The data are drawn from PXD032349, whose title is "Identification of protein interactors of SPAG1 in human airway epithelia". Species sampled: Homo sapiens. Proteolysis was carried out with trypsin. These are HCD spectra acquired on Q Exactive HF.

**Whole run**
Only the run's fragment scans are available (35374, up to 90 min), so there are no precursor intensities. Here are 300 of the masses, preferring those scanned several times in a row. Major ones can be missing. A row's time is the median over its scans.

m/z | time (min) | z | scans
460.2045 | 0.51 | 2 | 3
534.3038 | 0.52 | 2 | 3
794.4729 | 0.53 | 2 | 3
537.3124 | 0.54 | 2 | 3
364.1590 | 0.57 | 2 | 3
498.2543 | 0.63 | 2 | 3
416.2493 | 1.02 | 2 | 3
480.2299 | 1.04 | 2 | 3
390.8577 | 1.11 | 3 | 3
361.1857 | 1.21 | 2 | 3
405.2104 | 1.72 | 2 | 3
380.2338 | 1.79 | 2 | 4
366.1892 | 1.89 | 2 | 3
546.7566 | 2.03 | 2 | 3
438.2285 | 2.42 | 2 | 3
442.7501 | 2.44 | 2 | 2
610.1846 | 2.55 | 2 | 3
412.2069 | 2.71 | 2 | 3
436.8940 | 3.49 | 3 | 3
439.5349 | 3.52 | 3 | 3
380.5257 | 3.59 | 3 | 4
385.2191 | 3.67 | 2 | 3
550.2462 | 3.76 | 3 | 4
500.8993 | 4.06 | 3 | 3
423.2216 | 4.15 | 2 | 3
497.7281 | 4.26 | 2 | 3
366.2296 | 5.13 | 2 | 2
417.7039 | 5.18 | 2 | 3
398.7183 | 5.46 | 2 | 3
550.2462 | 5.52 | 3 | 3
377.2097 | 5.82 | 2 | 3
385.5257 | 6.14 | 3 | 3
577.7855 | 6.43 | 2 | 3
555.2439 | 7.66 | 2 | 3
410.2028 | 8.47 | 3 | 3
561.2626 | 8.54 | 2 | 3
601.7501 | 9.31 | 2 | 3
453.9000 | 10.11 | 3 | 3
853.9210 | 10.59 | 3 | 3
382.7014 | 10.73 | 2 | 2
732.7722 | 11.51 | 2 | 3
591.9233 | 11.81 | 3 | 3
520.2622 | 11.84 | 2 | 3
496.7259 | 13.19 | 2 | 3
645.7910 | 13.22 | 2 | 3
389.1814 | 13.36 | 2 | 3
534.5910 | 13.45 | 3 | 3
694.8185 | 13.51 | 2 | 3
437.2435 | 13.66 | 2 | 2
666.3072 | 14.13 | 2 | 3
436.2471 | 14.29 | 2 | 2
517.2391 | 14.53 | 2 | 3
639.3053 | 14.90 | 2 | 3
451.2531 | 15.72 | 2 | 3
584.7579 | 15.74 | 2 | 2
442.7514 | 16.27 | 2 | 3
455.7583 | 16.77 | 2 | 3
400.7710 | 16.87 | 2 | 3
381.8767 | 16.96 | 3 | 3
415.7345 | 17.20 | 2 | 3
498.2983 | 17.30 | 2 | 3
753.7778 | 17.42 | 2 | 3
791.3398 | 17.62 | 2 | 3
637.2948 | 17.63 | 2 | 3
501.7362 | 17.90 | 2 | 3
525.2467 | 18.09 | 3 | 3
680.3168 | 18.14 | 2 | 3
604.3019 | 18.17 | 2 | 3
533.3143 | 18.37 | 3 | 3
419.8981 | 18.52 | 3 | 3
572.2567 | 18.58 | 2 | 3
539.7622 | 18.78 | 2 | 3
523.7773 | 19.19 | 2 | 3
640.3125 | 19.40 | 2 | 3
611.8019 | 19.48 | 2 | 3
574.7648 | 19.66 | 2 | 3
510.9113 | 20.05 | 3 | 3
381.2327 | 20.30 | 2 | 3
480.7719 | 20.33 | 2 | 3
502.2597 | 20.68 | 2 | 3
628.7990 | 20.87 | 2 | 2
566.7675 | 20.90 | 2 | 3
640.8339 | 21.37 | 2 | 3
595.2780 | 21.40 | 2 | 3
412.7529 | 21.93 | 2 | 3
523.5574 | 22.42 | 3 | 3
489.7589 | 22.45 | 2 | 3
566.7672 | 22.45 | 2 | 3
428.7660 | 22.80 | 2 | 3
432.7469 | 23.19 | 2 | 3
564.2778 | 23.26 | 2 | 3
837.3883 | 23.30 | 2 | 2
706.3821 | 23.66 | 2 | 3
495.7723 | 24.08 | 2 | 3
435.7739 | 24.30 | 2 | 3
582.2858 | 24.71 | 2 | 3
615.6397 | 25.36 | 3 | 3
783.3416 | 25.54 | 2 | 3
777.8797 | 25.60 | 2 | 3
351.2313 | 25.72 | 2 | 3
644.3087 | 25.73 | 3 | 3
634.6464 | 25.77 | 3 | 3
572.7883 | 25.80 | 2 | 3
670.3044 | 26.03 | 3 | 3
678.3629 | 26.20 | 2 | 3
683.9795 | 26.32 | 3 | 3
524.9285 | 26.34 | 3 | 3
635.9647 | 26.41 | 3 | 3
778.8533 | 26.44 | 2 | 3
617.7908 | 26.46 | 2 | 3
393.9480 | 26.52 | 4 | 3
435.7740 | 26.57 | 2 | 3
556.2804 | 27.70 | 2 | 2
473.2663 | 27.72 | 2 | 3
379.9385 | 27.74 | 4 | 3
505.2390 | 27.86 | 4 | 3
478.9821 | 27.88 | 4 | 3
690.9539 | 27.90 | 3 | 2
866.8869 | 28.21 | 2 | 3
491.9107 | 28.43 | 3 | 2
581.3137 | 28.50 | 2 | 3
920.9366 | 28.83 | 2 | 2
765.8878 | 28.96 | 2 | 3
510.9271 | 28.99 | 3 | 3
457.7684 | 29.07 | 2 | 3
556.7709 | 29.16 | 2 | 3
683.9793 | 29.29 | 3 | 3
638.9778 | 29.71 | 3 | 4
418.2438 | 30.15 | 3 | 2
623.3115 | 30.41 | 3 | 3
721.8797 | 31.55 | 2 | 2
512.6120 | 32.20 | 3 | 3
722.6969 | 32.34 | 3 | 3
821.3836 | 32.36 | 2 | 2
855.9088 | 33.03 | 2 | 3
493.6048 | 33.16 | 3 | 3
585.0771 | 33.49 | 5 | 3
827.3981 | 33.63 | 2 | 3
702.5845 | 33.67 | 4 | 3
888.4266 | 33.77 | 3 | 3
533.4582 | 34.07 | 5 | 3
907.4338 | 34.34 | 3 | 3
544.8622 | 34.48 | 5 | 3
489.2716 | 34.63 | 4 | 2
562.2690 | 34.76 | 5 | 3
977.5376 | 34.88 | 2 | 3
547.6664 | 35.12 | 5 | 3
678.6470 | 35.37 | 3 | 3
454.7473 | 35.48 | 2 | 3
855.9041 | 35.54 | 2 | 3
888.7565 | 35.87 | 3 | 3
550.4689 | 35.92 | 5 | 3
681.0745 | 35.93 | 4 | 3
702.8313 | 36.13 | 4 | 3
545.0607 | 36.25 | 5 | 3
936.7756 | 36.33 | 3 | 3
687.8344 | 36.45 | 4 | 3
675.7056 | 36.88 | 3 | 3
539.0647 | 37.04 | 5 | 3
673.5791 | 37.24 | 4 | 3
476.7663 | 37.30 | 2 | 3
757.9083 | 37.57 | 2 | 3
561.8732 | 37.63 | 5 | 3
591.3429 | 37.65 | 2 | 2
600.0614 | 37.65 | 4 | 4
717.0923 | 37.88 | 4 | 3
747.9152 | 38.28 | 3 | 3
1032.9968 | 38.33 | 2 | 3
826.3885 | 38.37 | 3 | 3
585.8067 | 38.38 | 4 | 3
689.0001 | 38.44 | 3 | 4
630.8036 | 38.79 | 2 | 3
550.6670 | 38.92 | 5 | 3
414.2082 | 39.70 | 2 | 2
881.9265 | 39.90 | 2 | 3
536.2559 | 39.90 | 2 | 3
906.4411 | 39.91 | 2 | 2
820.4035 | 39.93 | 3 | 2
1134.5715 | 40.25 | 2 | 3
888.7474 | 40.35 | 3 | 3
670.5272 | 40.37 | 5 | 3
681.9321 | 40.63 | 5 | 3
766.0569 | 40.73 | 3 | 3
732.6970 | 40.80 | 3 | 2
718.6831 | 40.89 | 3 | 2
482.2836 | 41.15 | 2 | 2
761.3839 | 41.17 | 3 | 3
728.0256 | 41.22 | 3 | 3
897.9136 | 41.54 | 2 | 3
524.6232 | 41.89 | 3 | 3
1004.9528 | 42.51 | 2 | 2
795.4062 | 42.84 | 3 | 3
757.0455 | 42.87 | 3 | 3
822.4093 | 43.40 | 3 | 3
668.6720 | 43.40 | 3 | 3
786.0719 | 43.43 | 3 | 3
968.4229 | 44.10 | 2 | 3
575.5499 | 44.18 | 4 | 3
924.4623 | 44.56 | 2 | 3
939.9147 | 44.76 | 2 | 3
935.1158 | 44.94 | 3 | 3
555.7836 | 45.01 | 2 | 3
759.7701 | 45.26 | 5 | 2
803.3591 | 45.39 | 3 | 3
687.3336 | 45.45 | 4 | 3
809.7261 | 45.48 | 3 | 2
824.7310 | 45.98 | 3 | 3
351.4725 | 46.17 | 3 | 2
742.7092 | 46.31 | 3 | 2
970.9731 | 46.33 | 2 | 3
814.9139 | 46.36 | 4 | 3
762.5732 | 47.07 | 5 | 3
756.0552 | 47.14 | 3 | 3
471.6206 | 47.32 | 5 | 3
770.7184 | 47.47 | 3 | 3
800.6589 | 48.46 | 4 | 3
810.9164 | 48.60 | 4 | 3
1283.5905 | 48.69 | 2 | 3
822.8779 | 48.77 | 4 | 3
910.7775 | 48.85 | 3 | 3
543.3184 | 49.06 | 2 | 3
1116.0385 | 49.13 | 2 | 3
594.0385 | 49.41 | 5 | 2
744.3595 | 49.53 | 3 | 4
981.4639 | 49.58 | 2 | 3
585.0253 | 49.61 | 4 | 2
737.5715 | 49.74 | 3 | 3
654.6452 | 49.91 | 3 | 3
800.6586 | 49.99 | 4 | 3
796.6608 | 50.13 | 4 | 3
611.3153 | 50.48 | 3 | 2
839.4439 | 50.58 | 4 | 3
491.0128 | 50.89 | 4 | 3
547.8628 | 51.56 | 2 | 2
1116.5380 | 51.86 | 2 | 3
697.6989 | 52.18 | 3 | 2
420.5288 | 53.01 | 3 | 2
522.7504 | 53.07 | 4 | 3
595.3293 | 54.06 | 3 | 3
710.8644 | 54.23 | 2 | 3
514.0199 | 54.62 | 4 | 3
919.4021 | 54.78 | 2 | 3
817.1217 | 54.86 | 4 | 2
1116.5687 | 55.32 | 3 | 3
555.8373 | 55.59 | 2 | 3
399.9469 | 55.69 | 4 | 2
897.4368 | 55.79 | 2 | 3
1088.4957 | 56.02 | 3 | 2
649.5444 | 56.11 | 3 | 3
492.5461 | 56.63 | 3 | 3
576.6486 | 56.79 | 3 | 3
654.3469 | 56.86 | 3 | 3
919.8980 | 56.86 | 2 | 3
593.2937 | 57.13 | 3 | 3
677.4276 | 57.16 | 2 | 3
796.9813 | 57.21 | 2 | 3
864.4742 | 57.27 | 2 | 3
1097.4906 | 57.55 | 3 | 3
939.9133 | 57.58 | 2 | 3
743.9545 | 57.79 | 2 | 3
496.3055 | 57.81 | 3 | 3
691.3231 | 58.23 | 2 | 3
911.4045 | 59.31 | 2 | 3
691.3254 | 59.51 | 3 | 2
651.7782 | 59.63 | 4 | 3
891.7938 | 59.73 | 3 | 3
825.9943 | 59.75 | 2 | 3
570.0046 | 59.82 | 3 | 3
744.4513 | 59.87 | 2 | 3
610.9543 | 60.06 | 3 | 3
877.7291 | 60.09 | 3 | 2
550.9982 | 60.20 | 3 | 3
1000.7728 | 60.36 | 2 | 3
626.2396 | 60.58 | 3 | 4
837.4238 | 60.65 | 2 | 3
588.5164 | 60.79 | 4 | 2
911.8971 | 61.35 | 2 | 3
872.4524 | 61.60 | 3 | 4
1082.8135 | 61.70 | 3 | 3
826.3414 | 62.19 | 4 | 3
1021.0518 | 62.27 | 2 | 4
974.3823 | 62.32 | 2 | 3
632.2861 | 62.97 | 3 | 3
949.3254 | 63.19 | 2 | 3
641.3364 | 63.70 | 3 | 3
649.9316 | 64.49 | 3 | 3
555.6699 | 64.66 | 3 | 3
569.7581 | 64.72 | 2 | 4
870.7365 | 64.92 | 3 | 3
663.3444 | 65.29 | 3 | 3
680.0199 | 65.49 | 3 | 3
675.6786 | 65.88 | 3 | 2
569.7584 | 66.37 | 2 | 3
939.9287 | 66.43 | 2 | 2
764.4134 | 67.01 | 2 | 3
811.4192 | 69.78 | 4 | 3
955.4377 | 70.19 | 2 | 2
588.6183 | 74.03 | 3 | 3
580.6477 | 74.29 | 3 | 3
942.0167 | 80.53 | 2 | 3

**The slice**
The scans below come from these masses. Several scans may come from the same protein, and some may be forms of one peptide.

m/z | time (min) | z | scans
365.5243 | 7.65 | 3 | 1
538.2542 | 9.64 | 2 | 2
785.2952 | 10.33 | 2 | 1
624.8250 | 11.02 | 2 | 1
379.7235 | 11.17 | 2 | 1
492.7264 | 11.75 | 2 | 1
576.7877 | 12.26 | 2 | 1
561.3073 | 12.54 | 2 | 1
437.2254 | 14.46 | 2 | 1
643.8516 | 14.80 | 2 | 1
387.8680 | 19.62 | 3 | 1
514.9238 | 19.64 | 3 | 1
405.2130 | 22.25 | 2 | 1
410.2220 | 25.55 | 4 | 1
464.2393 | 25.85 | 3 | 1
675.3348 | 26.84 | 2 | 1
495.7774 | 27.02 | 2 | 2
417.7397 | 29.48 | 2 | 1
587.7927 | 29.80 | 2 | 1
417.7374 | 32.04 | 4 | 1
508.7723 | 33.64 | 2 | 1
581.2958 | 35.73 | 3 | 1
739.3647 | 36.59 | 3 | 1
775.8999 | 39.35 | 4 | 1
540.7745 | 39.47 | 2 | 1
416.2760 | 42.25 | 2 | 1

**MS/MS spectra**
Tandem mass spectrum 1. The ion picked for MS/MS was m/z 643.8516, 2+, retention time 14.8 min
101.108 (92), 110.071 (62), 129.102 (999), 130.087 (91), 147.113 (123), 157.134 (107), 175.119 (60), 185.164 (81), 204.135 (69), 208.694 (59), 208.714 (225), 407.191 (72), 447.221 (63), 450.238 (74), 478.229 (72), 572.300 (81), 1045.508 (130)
Rank 1: KIEIQEVNEGK
Confidence in the match: 0.90
Assignments:
147.113 y_1
204.135 y_2
447.221 y_4
1045.508 y_9
129.102 y_1-18
130.087 y_1-17
101.108 a_1

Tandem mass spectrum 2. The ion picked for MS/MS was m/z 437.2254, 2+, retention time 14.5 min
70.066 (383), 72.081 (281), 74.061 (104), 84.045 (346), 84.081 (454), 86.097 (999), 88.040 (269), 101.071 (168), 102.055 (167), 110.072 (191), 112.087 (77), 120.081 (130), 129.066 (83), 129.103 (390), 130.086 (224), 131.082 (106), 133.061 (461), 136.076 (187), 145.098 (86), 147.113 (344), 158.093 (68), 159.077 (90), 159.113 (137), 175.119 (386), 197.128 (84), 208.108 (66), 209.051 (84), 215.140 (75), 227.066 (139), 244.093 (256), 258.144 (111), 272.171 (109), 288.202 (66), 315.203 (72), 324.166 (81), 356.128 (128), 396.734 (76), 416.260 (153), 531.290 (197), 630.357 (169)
Rank 1: DQVDQLR
Confidence in the match: 0.95
Assignments:
175.119 y_1
288.202 y_2
416.260 y_3
531.290 y_4
630.357 y_5
244.093 b_2
158.093 y_1-17
227.066 b_2-17
88.040 a_1
72.081 imm(V)
84.045 imm(Q-17)
86.097 imm(L/I)
101.071 imm(Q)
112.087 imm(R-17)

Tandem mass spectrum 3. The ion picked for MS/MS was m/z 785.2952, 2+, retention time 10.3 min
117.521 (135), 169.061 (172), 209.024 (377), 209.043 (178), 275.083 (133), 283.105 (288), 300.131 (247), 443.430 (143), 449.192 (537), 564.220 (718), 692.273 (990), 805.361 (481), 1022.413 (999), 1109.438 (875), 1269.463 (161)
Rank 1: EGNC[Carbamidomethyl]SGC[Carbamidomethyl]IQDC[Carbamidomethyl]NR
Confidence in the match: 0.99
Assignments:
449.192 y_3
564.220 y_4
692.273 y_5
805.361 y_6
1022.413 y_8
1109.438 y_9
1269.463 y_10
169.061 b_2-18
283.105 b_3-18
275.083 int(NC[Carbamidomethyl])

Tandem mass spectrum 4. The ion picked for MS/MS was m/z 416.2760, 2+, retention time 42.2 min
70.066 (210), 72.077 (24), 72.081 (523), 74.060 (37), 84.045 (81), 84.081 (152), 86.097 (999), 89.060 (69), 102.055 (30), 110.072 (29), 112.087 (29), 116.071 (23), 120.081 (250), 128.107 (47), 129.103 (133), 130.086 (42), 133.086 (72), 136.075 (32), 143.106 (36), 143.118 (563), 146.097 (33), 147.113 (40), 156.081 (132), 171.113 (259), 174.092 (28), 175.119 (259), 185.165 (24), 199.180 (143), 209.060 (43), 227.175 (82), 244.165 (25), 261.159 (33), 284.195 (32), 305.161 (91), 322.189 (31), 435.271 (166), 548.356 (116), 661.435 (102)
Rank 1: AVLIIFR
Confidence in the match: 0.98
Assignments:
175.119 y_1
322.189 y_2
435.271 y_3
548.356 y_4
661.435 y_5
171.113 b_2
284.195 b_3
305.161 y_2-17
143.118 a_2
199.180 int(LI-28)
227.175 int(LI)
261.159 int(IF)
72.081 imm(V)
86.097 imm(L/I)
112.087 imm(R-17)
120.081 imm(F)

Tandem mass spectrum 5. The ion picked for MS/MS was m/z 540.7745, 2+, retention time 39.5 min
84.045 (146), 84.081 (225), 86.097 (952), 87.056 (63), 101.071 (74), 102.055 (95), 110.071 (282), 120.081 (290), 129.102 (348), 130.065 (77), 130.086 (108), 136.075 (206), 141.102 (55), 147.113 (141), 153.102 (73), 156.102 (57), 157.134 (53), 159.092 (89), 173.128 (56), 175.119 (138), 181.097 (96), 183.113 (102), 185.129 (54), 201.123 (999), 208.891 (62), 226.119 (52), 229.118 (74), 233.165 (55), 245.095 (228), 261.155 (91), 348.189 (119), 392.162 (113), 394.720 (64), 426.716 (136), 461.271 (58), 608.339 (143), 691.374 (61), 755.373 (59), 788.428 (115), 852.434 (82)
Rank 1: DLPM[Oxidation]FLSNK
Confidence in the match: 0.99
Assignments:
147.113 y_1
261.155 y_2
348.189 y_3
461.271 y_4
608.339 y_5
755.373 y_6
852.434 y_7
426.716 y_7^2+
229.118 b_2
129.102 y_1-18
130.086 y_1-17
691.374 y_6-64
788.428 y_7-64
394.720 y_7-64^2+
201.123 a_2
245.095 int(PM[Oxidation])
392.162 int(PM[Oxidation]F)
84.081 imm(K-17)
86.097 imm(L/I)
87.056 imm(N)
120.081 imm(F)

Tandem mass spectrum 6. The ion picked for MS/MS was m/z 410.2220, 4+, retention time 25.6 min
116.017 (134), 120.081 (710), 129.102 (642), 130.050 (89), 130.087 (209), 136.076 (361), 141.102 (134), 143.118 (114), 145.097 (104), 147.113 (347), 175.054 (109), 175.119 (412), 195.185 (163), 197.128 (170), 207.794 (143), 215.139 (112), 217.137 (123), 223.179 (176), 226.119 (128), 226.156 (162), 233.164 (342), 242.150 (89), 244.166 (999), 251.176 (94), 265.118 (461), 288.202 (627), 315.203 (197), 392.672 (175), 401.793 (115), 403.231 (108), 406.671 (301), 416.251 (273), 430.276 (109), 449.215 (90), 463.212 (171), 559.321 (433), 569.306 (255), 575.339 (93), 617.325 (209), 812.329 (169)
Rank 1: DKEAC[Carbamidomethyl]AHLLAITAPK
Confidence in the match: 0.90
Assignments:
147.113 y_1
244.166 y_2
315.203 y_3
416.251 y_4
812.329 b_7
406.671 b_7^2+
463.212 b_8^2+
129.102 y_1-18
130.087 y_1-17
226.156 y_2-18
226.119 b_2-18

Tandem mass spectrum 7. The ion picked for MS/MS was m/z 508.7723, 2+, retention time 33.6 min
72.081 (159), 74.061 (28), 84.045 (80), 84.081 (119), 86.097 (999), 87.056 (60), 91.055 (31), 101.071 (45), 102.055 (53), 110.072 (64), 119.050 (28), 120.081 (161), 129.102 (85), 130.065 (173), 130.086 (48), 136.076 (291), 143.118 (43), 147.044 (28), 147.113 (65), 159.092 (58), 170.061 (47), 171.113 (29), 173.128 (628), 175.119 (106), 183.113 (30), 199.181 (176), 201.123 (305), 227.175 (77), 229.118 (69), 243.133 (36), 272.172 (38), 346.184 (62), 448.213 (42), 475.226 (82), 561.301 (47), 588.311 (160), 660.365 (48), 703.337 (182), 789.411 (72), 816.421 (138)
Rank 1: SLLDLENGR
Confidence in the match: 0.99
Assignments:
175.119 y_1
346.184 y_3
475.226 y_4
588.311 y_5
703.337 y_6
816.421 y_7
201.123 b_2
183.113 b_2-18
173.128 a_2
229.118 int(LD)
243.133 int(LE)
84.045 imm(E-18)
86.097 imm(L/I)
87.056 imm(N)
102.055 imm(E)
Probably co-isolated: LLEVLSGER (2+, m/z 508.29): b_2 227.175, y_4 448.213, y_5 561.301, y_6 660.365, y_7 789.411

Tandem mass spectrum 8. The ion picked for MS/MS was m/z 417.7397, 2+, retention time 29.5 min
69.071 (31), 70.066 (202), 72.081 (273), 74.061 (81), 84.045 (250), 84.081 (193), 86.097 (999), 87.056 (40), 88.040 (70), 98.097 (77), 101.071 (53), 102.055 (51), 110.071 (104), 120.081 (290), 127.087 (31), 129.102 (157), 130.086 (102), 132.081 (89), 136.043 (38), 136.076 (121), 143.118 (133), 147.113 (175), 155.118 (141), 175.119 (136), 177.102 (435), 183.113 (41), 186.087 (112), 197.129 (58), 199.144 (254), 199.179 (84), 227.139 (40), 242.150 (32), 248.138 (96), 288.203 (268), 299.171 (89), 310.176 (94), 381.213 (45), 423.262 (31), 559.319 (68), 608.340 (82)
Rank 1: SLGPVSFK
Confidence in the match: 0.80
Assignments:
147.113 y_1
381.213 y_3
129.102 y_1-18
130.086 y_1-17
559.319 y_5-18
183.113 b_2-18
70.066 imm(P)
72.081 imm(V)
84.081 imm(K-17)
86.097 imm(L/I)
120.081 imm(F)

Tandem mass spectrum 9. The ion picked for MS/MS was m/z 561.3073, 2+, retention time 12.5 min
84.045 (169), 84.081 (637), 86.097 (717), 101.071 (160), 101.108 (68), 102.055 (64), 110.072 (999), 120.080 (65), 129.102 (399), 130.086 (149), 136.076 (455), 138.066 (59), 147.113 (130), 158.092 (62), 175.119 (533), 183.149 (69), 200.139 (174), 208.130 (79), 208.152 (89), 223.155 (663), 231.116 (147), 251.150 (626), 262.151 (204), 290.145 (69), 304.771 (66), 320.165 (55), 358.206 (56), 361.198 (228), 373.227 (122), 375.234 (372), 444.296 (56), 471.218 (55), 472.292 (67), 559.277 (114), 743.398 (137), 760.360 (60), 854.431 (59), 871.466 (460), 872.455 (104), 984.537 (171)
Rank 1: HLQALAPESR
Confidence in the match: 0.99
Assignments:
175.119 y_1
262.151 y_2
559.277 y_5
743.398 y_7
871.466 y_8
984.537 y_9
251.150 b_2
158.092 y_1-17
471.218 y_4-17
854.431 y_8-17
361.198 b_3-18
223.155 a_2
84.045 imm(E-18)
86.097 imm(L/I)
101.071 imm(Q)
102.055 imm(E)
110.072 imm(H)

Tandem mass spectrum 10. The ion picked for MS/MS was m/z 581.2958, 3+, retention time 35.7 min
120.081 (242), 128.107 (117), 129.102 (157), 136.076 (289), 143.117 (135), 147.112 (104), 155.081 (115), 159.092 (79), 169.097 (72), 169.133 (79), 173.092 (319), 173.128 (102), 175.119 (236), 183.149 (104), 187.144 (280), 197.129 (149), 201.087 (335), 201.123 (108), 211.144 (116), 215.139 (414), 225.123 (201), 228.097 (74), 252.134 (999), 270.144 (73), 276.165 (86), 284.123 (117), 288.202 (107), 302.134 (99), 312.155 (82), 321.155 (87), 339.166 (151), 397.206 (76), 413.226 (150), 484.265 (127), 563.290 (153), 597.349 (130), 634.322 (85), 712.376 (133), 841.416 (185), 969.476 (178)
Rank 1: AETLASSLQEDLAHTR
Confidence in the match: 0.99
Assignments:
175.119 y_1
276.165 y_2
413.226 y_3
484.265 y_4
597.349 y_5
712.376 y_6
841.416 y_7
969.476 y_8
201.087 b_2
302.134 b_3
284.123 b_3-18
397.206 b_4-18
173.092 a_2

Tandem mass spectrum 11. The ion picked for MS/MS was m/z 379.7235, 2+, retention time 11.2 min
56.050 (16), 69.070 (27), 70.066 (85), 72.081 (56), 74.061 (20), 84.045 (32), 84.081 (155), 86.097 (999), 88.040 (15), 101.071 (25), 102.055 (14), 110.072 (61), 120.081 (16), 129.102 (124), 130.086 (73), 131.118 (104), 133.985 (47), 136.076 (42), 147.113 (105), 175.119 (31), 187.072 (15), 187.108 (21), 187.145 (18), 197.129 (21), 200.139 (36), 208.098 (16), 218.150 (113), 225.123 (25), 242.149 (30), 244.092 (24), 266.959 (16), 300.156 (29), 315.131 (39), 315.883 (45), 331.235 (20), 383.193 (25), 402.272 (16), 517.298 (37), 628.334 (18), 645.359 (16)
Rank 1: LQDAIAK
Confidence in the match: 0.99
Assignments:
147.113 y_1
218.150 y_2
331.235 y_3
402.272 y_4
517.298 y_5
645.359 y_6
242.149 b_2
129.102 y_1-18
130.086 y_1-17
200.139 y_2-18
628.334 y_6-17
225.123 b_2-17
187.072 int(DA)
244.092 int(QD)
300.156 int(DAI)
315.131 int(QDA)
84.045 imm(Q-17)
84.081 imm(K-17)
86.097 imm(L/I)
88.040 imm(D)
101.071 imm(Q)

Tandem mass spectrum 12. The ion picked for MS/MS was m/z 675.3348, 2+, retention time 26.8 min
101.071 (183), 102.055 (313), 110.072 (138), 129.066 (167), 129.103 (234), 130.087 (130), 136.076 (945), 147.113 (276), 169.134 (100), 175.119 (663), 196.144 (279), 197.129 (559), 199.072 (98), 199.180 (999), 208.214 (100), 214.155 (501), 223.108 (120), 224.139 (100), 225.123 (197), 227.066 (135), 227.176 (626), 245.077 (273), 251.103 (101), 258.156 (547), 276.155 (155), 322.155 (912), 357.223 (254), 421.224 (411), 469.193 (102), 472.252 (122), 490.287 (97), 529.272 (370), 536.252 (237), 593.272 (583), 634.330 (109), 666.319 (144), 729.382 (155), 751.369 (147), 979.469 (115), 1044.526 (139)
Rank 1: QIEDLNM[Oxidation]TLEK
Confidence in the match: 0.99
Assignments:
147.113 y_1
276.155 y_2
490.287 y_4
751.369 y_6
979.469 y_8
129.103 y_1-18
130.087 y_1-17
1044.526 y_9-64
224.139 b_2-18
225.123 b_2-17
469.193 b_4-17
101.071 a_1
214.155 a_2
102.055 imm(E)

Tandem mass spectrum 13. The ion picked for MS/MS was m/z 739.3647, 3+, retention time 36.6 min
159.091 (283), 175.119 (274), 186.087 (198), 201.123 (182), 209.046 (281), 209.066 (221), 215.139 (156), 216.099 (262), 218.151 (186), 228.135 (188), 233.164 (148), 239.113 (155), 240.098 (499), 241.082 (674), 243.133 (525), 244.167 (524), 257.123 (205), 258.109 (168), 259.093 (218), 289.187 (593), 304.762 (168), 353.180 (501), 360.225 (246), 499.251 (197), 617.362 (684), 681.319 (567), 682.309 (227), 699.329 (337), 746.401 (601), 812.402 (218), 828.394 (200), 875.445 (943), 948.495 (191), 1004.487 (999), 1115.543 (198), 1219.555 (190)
Rank 1: QQLEEALNASQEEEGSLAAAK
Confidence in the match: 0.99
Assignments:
218.151 y_2
289.187 y_3
360.225 y_4
617.362 y_7
746.401 y_8
875.445 y_9
1004.487 y_10
257.123 b_2
499.251 b_4
699.329 b_6
812.402 b_7
201.123 y_2-17
239.113 b_2-18
240.098 b_2-17
353.180 b_3-17
681.319 b_6-18
682.309 b_6-17
186.087 int(NA)
215.139 int(LE-28)
216.099 int(SQ)
228.135 int(LN)
241.082 int(EE-18)
243.133 int(LE)
258.109 int(QE)
259.093 int(EE)

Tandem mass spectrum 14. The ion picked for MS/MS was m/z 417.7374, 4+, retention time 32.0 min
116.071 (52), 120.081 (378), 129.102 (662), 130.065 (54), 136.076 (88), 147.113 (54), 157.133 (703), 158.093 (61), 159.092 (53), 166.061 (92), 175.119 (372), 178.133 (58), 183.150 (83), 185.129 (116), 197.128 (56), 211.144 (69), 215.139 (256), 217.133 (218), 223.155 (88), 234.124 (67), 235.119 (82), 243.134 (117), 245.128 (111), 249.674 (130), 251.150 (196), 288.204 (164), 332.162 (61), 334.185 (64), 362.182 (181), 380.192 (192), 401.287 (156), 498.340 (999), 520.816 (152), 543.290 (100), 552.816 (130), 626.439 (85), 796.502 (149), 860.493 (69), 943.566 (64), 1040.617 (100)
Rank 1: ALELHPFSM[Oxidation]KPLLR
Confidence in the match: 0.99
Assignments:
175.119 y_1
288.204 y_2
401.287 y_3
498.340 y_4
249.674 y_4^2+
626.439 y_5
552.816 y_9^2+
185.129 b_2
158.093 y_1-17
796.502 y_7-64
520.816 y_9-64^2+
157.133 a_2
183.150 int(PL-28)
211.144 int(PL)
215.139 int(LE-28)
217.133 int(PF-28)
223.155 int(LH-28)
235.119 int(HP)
243.134 int(LE)
245.128 int(PF)
251.150 int(LH)
332.162 int(PFS)
362.182 int(ELH-18)
380.192 int(ELH)
120.081 imm(F)

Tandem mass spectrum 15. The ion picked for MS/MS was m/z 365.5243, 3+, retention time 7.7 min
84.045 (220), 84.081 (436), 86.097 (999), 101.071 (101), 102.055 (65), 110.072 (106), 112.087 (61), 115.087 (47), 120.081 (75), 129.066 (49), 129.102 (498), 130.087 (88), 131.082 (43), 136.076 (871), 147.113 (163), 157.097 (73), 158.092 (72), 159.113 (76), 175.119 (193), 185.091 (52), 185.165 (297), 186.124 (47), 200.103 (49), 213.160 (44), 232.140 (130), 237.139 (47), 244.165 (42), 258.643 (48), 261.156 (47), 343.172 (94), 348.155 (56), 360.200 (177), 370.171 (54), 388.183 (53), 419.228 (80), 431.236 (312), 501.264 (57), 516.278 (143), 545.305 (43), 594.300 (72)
Rank 1: GKDSLYAQGR
Confidence in the match: 0.99
Assignments:
175.119 y_1
232.140 y_2
360.200 y_3
431.236 y_4
594.300 y_5
186.124 b_2
388.183 b_4
501.264 b_5
158.092 y_1-17
343.172 y_3-17
370.171 b_4-18
200.103 int(AQ)
84.045 imm(Q-17)
84.081 imm(K-17)
86.097 imm(L/I)
101.071 imm(Q)
112.087 imm(R-17)
136.076 imm(Y)

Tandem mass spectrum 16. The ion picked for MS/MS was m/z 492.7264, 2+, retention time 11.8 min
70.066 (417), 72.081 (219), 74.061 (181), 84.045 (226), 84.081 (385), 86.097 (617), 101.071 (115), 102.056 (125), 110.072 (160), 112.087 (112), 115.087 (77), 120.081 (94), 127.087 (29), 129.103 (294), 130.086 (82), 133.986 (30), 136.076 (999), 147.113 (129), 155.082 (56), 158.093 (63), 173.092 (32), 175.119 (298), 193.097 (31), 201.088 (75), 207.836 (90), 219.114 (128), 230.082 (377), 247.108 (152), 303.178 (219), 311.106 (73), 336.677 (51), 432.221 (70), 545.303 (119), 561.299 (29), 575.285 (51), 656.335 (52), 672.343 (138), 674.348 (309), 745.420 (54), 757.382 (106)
Rank 1: YM[Oxidation]ELEQR
Confidence in the match: 0.99
Assignments:
175.119 y_1
303.178 y_2
432.221 y_3
545.303 y_4
674.348 y_5
311.106 b_2
158.093 y_1-17
656.335 y_5-18
757.382 y_6-64
247.108 b_2-64
84.045 imm(E-18)
86.097 imm(L/I)
101.071 imm(Q)
102.056 imm(E)
112.087 imm(R-17)
136.076 imm(Y)

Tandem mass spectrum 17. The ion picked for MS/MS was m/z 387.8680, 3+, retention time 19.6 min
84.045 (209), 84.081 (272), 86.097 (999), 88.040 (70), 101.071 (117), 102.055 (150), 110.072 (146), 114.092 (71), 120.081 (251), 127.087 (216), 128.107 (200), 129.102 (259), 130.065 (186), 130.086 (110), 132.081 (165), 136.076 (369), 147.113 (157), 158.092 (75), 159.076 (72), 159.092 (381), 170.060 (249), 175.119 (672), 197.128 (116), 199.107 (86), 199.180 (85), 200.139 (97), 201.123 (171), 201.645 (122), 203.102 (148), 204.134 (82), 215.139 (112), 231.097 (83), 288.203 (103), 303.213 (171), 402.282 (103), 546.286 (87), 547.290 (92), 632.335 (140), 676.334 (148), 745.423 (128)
Rank 1: WTELDDVKR
Confidence in the match: 0.99
Assignments:
175.119 y_1
303.213 y_2
402.282 y_3
201.645 y_3^2+
632.335 y_5
745.423 y_6
158.092 y_1-17
84.045 imm(E-18)
84.081 imm(K-17)
86.097 imm(L/I)
88.040 imm(D)
102.055 imm(E)
159.092 imm(W)

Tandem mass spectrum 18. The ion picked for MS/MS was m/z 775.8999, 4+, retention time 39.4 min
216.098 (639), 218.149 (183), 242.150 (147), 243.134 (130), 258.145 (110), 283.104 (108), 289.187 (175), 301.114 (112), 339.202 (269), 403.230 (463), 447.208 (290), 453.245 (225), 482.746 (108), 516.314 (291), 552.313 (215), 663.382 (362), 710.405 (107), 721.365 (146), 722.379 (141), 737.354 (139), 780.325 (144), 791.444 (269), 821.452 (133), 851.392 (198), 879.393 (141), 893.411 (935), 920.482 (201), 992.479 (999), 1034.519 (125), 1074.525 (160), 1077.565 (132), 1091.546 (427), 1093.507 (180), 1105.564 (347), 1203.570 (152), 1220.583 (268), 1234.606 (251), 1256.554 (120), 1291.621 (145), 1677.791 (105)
Rank 1: SQPLQNVSTVLQKPNPLYNQNTDM[Oxidation]VQK
Confidence in the match: 0.60
Assignments:
737.354 y_6
851.392 y_7
1093.507 y_9
1256.554 y_10
1677.791 y_14
216.098 b_2
258.145 y_2-17

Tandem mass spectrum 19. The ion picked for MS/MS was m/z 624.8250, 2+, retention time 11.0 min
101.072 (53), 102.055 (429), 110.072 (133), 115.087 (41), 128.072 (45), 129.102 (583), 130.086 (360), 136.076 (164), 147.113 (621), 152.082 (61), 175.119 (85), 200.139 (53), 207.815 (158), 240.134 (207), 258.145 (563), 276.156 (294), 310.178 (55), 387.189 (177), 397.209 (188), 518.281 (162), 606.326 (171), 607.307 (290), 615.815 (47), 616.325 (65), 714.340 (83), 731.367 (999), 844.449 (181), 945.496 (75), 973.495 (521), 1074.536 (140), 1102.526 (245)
Rank 1: RLASTSDIEEK
Confidence in the match: 0.85
Assignments:
147.113 y_1
276.156 y_2
518.281 y_4
731.367 b_7
844.449 b_8
973.495 b_9
1102.526 b_10
129.102 y_1-18
130.086 y_1-17
258.145 y_2-18
387.189 y_3-18
1074.536 y_10-18
714.340 b_7-17
945.496 a_9
615.815 parent-18^2+
102.055 imm(E)

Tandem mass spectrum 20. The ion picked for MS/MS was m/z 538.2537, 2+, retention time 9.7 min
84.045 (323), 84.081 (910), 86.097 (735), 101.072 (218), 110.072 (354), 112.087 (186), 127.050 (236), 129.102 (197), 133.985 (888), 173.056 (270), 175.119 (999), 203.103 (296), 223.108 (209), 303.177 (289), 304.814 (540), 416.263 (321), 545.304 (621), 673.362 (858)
Rank 1: GDTEQEIQR
Confidence in the match: 0.99
Assignments:
175.119 y_1
303.177 y_2
416.263 y_3
545.304 y_4
673.362 y_5
173.056 b_2
84.045 imm(E-18)
86.097 imm(L/I)
101.072 imm(Q)
112.087 imm(R-17)

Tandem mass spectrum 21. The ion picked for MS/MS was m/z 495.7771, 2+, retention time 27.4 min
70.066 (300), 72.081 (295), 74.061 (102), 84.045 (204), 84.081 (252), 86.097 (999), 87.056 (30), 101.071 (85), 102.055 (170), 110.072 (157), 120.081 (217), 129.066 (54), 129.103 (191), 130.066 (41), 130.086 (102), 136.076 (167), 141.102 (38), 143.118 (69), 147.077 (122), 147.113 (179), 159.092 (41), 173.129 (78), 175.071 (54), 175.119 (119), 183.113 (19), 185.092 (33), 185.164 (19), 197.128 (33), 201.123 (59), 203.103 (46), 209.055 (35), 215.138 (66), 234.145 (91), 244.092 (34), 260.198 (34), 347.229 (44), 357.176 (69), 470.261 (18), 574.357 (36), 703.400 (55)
Rank 1: SSLENIISK
Confidence in the match: 0.95
Assignments:
147.113 y_1
234.145 y_2
347.229 y_3
574.357 y_5
703.400 y_6
175.071 b_2
129.103 y_1-18
130.086 y_1-17
147.077 a_2
357.176 int(LEN)
470.261 int(LENI)
84.045 imm(E-18)
84.081 imm(K-17)
86.097 imm(L/I)
87.056 imm(N)
102.055 imm(E)

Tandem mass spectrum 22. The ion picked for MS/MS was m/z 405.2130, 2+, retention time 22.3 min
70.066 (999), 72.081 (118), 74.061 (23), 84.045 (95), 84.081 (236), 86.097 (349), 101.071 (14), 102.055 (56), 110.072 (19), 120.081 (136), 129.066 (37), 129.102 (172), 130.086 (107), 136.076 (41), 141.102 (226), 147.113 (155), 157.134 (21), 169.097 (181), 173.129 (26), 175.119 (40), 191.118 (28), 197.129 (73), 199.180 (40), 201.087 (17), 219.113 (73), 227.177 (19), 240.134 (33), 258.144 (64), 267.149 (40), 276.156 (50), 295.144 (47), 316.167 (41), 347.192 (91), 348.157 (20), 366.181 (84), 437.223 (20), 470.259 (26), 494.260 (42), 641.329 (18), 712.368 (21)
Rank 1: PAFFAEK
Confidence in the match: 0.99
Assignments:
147.113 y_1
276.156 y_2
347.192 y_3
494.260 y_4
641.329 y_5
712.368 y_6
169.097 b_2
316.167 b_3
129.102 y_1-18
130.086 y_1-17
258.144 y_2-18
141.102 a_2
191.118 int(AF-28)
201.087 int(AE)
219.113 int(AF)
267.149 int(FF-28)
295.144 int(FF)
348.157 int(FAE)
366.181 int(AFF)
70.066 imm(P)
84.045 imm(E-18)
84.081 imm(K-17)
102.055 imm(E)
120.081 imm(F)

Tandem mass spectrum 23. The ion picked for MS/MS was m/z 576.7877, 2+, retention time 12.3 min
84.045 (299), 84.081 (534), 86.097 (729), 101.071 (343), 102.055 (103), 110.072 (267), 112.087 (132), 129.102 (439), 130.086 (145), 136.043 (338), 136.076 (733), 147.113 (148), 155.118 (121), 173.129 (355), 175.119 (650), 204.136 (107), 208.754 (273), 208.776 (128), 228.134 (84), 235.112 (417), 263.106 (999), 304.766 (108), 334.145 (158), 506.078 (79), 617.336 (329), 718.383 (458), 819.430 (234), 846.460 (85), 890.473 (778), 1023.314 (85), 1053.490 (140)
Rank 1: VM[Dioxidation]ATTGGTNLR
Confidence in the match: 0.90
Assignments:
175.119 y_1
617.336 y_6
718.383 y_7
819.430 y_8
890.473 y_9
1053.490 y_10
263.106 b_2
334.145 b_3
235.112 a_2
228.134 int(NL)
86.097 imm(L/I)
112.087 imm(R-17)

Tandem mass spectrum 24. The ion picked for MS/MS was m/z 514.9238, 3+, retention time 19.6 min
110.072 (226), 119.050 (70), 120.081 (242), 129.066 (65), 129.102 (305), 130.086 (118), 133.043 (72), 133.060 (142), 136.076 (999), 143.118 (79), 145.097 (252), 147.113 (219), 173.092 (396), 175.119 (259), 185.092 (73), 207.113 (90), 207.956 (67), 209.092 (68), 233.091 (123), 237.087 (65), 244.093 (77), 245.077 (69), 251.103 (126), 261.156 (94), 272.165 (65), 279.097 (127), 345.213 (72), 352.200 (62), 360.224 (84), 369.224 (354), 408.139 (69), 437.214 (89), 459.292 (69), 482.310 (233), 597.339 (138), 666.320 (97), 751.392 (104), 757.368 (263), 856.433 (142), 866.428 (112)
Rank 1: HGLETQVM[Oxidation]ELQNK
Confidence in the match: 0.90
Assignments:
147.113 y_1
261.156 y_2
437.214 b_4
666.320 b_6
129.102 y_1-18
130.086 y_1-17
110.072 imm(H)
Probably co-isolated: TAVC[Carbamidomethyl]DIPPR (2+, m/z 514.76): b_2 173.092, y_1 175.119, y_3 369.224, y_4 482.310, y_5 597.339, y_6 757.368, y_7 856.433

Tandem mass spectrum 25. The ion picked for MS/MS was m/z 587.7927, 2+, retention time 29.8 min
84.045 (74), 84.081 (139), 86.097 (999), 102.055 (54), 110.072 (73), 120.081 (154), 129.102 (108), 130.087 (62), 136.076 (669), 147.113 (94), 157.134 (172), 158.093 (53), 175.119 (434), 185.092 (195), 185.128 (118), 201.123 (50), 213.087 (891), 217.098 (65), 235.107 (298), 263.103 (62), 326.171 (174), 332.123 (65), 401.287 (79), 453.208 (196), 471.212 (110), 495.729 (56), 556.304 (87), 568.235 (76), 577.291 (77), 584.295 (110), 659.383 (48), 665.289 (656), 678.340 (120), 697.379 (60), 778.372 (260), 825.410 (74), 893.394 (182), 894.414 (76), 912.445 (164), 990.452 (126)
Rank 1: IAPDLPDYDR
Confidence in the match: 0.99
Assignments:
175.119 y_1
453.208 y_3
568.235 y_4
665.289 y_5
778.372 y_6
893.394 y_7
990.452 y_8
495.729 y_8^2+
185.128 b_2
158.093 y_1-17
157.134 a_2
185.092 int(PD-28)
213.087 int(PD)
326.171 int(PDL)
86.097 imm(L/I)
136.076 imm(Y)

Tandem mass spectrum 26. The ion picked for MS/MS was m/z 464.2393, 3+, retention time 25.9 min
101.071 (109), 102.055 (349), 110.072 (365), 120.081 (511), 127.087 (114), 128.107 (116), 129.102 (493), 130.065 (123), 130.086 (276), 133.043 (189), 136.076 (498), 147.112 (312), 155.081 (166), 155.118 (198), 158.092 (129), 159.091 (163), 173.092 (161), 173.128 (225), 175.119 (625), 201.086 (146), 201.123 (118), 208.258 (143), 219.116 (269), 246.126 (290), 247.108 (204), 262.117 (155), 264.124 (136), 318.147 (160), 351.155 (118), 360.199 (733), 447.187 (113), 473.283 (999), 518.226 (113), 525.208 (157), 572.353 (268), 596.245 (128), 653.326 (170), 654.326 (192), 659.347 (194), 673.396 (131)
Rank 1: M[Oxidation]VAEAEATVLGQR
Confidence in the match: 0.99
Assignments:
175.119 y_1
360.199 y_3
473.283 y_4
572.353 y_5
673.396 y_6
247.108 b_2
318.147 b_3
447.187 b_4
518.226 b_5
158.092 y_1-17
219.116 a_2
101.071 imm(Q)
102.055 imm(E)

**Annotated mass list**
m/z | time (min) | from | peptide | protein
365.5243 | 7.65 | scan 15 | GKDSLYAQGR | RPL36AL
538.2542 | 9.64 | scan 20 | GDTEQEIQR | PPL
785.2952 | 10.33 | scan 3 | EGNC[Carbamidomethyl]SGC[Carbamidomethyl]IQDC[Carbamidomethyl]NR | SPAG1
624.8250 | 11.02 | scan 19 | RLASTSDIEEK | PPP1R12A
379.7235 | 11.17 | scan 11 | LQDAIAK | SPECC1L
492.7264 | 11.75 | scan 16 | YM[Oxidation]ELEQR | SPECC1L
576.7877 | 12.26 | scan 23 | VM[Dioxidation]ATTGGTNLR | DDX6
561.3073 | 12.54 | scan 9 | HLQALAPESR | SPAG1
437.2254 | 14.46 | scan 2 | DQVDQLR | CGN
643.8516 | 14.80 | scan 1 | KIEIQEVNEGK | SPAG1
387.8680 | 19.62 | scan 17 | WTELDDVKR | COL17A1
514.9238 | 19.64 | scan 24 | HGLETQVM[Oxidation]ELQNK | CGN
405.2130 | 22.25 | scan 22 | PAFFAEK | ANXA1
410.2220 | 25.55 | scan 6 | DKEAC[Carbamidomethyl]AHLLAITAPK | SPAG1
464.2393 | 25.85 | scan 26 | M[Oxidation]VAEAEATVLGQR | CGN
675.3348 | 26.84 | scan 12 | QIEDLNM[Oxidation]TLEK | SPECC1L
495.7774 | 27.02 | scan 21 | SSLENIISK | EFCAB7
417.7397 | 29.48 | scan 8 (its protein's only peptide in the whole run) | SLGPVSFK (uncertain) | ZNF12, if the peptide is right (rests on one peptide)
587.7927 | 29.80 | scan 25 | IAPDLPDYDR | LRCH3
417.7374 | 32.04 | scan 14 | ALELHPFSM[Oxidation]KPLLR | SPAG1
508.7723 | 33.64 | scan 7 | SLLDLENGR | PPL
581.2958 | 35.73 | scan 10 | AETLASSLQEDLAHTR | SPECC1L
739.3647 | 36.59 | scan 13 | QQLEEALNASQEEEGSLAAAK | CGN
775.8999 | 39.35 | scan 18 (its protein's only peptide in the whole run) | SQPLQNVSTVLQKPNPLYNQNTDM[Oxidation]VQK (uncertain) | CLINT1, if the peptide is right (rests on one peptide)
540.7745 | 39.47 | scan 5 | DLPM[Oxidation]FLSNK | SPAG1
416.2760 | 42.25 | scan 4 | AVLIIFR | RALGAPA2 (or a close relative)

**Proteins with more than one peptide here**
- Scans 1, 3, 5, 6, 9 and 14: 6 peptides of Sperm-associated antigen 1 (SPAG1, Q07617). These scans cover residues 64-73, 500-526, 755-765 and 821-844 of its 926 residues.
- Scans 2, 13, 24 and 26: 4 peptides of Cingulin (CGN, Q9P2M7). These scans cover residues 439-451, 705-717, 775-795 and 997-1003 of its 1203 residues.
- Scans 7 and 20: 2 peptides of Periplakin (PPL, O60437). These scans cover residues 810-818 and 1510-1518 of its 1756 residues.
- Scans 10, 11, 12 and 16: 4 peptides of Cytospin-A (SPECC1L, Q69YQ0). These scans cover residues 488-494, 619-634, 640-646 and 661-671 of its 1117 residues.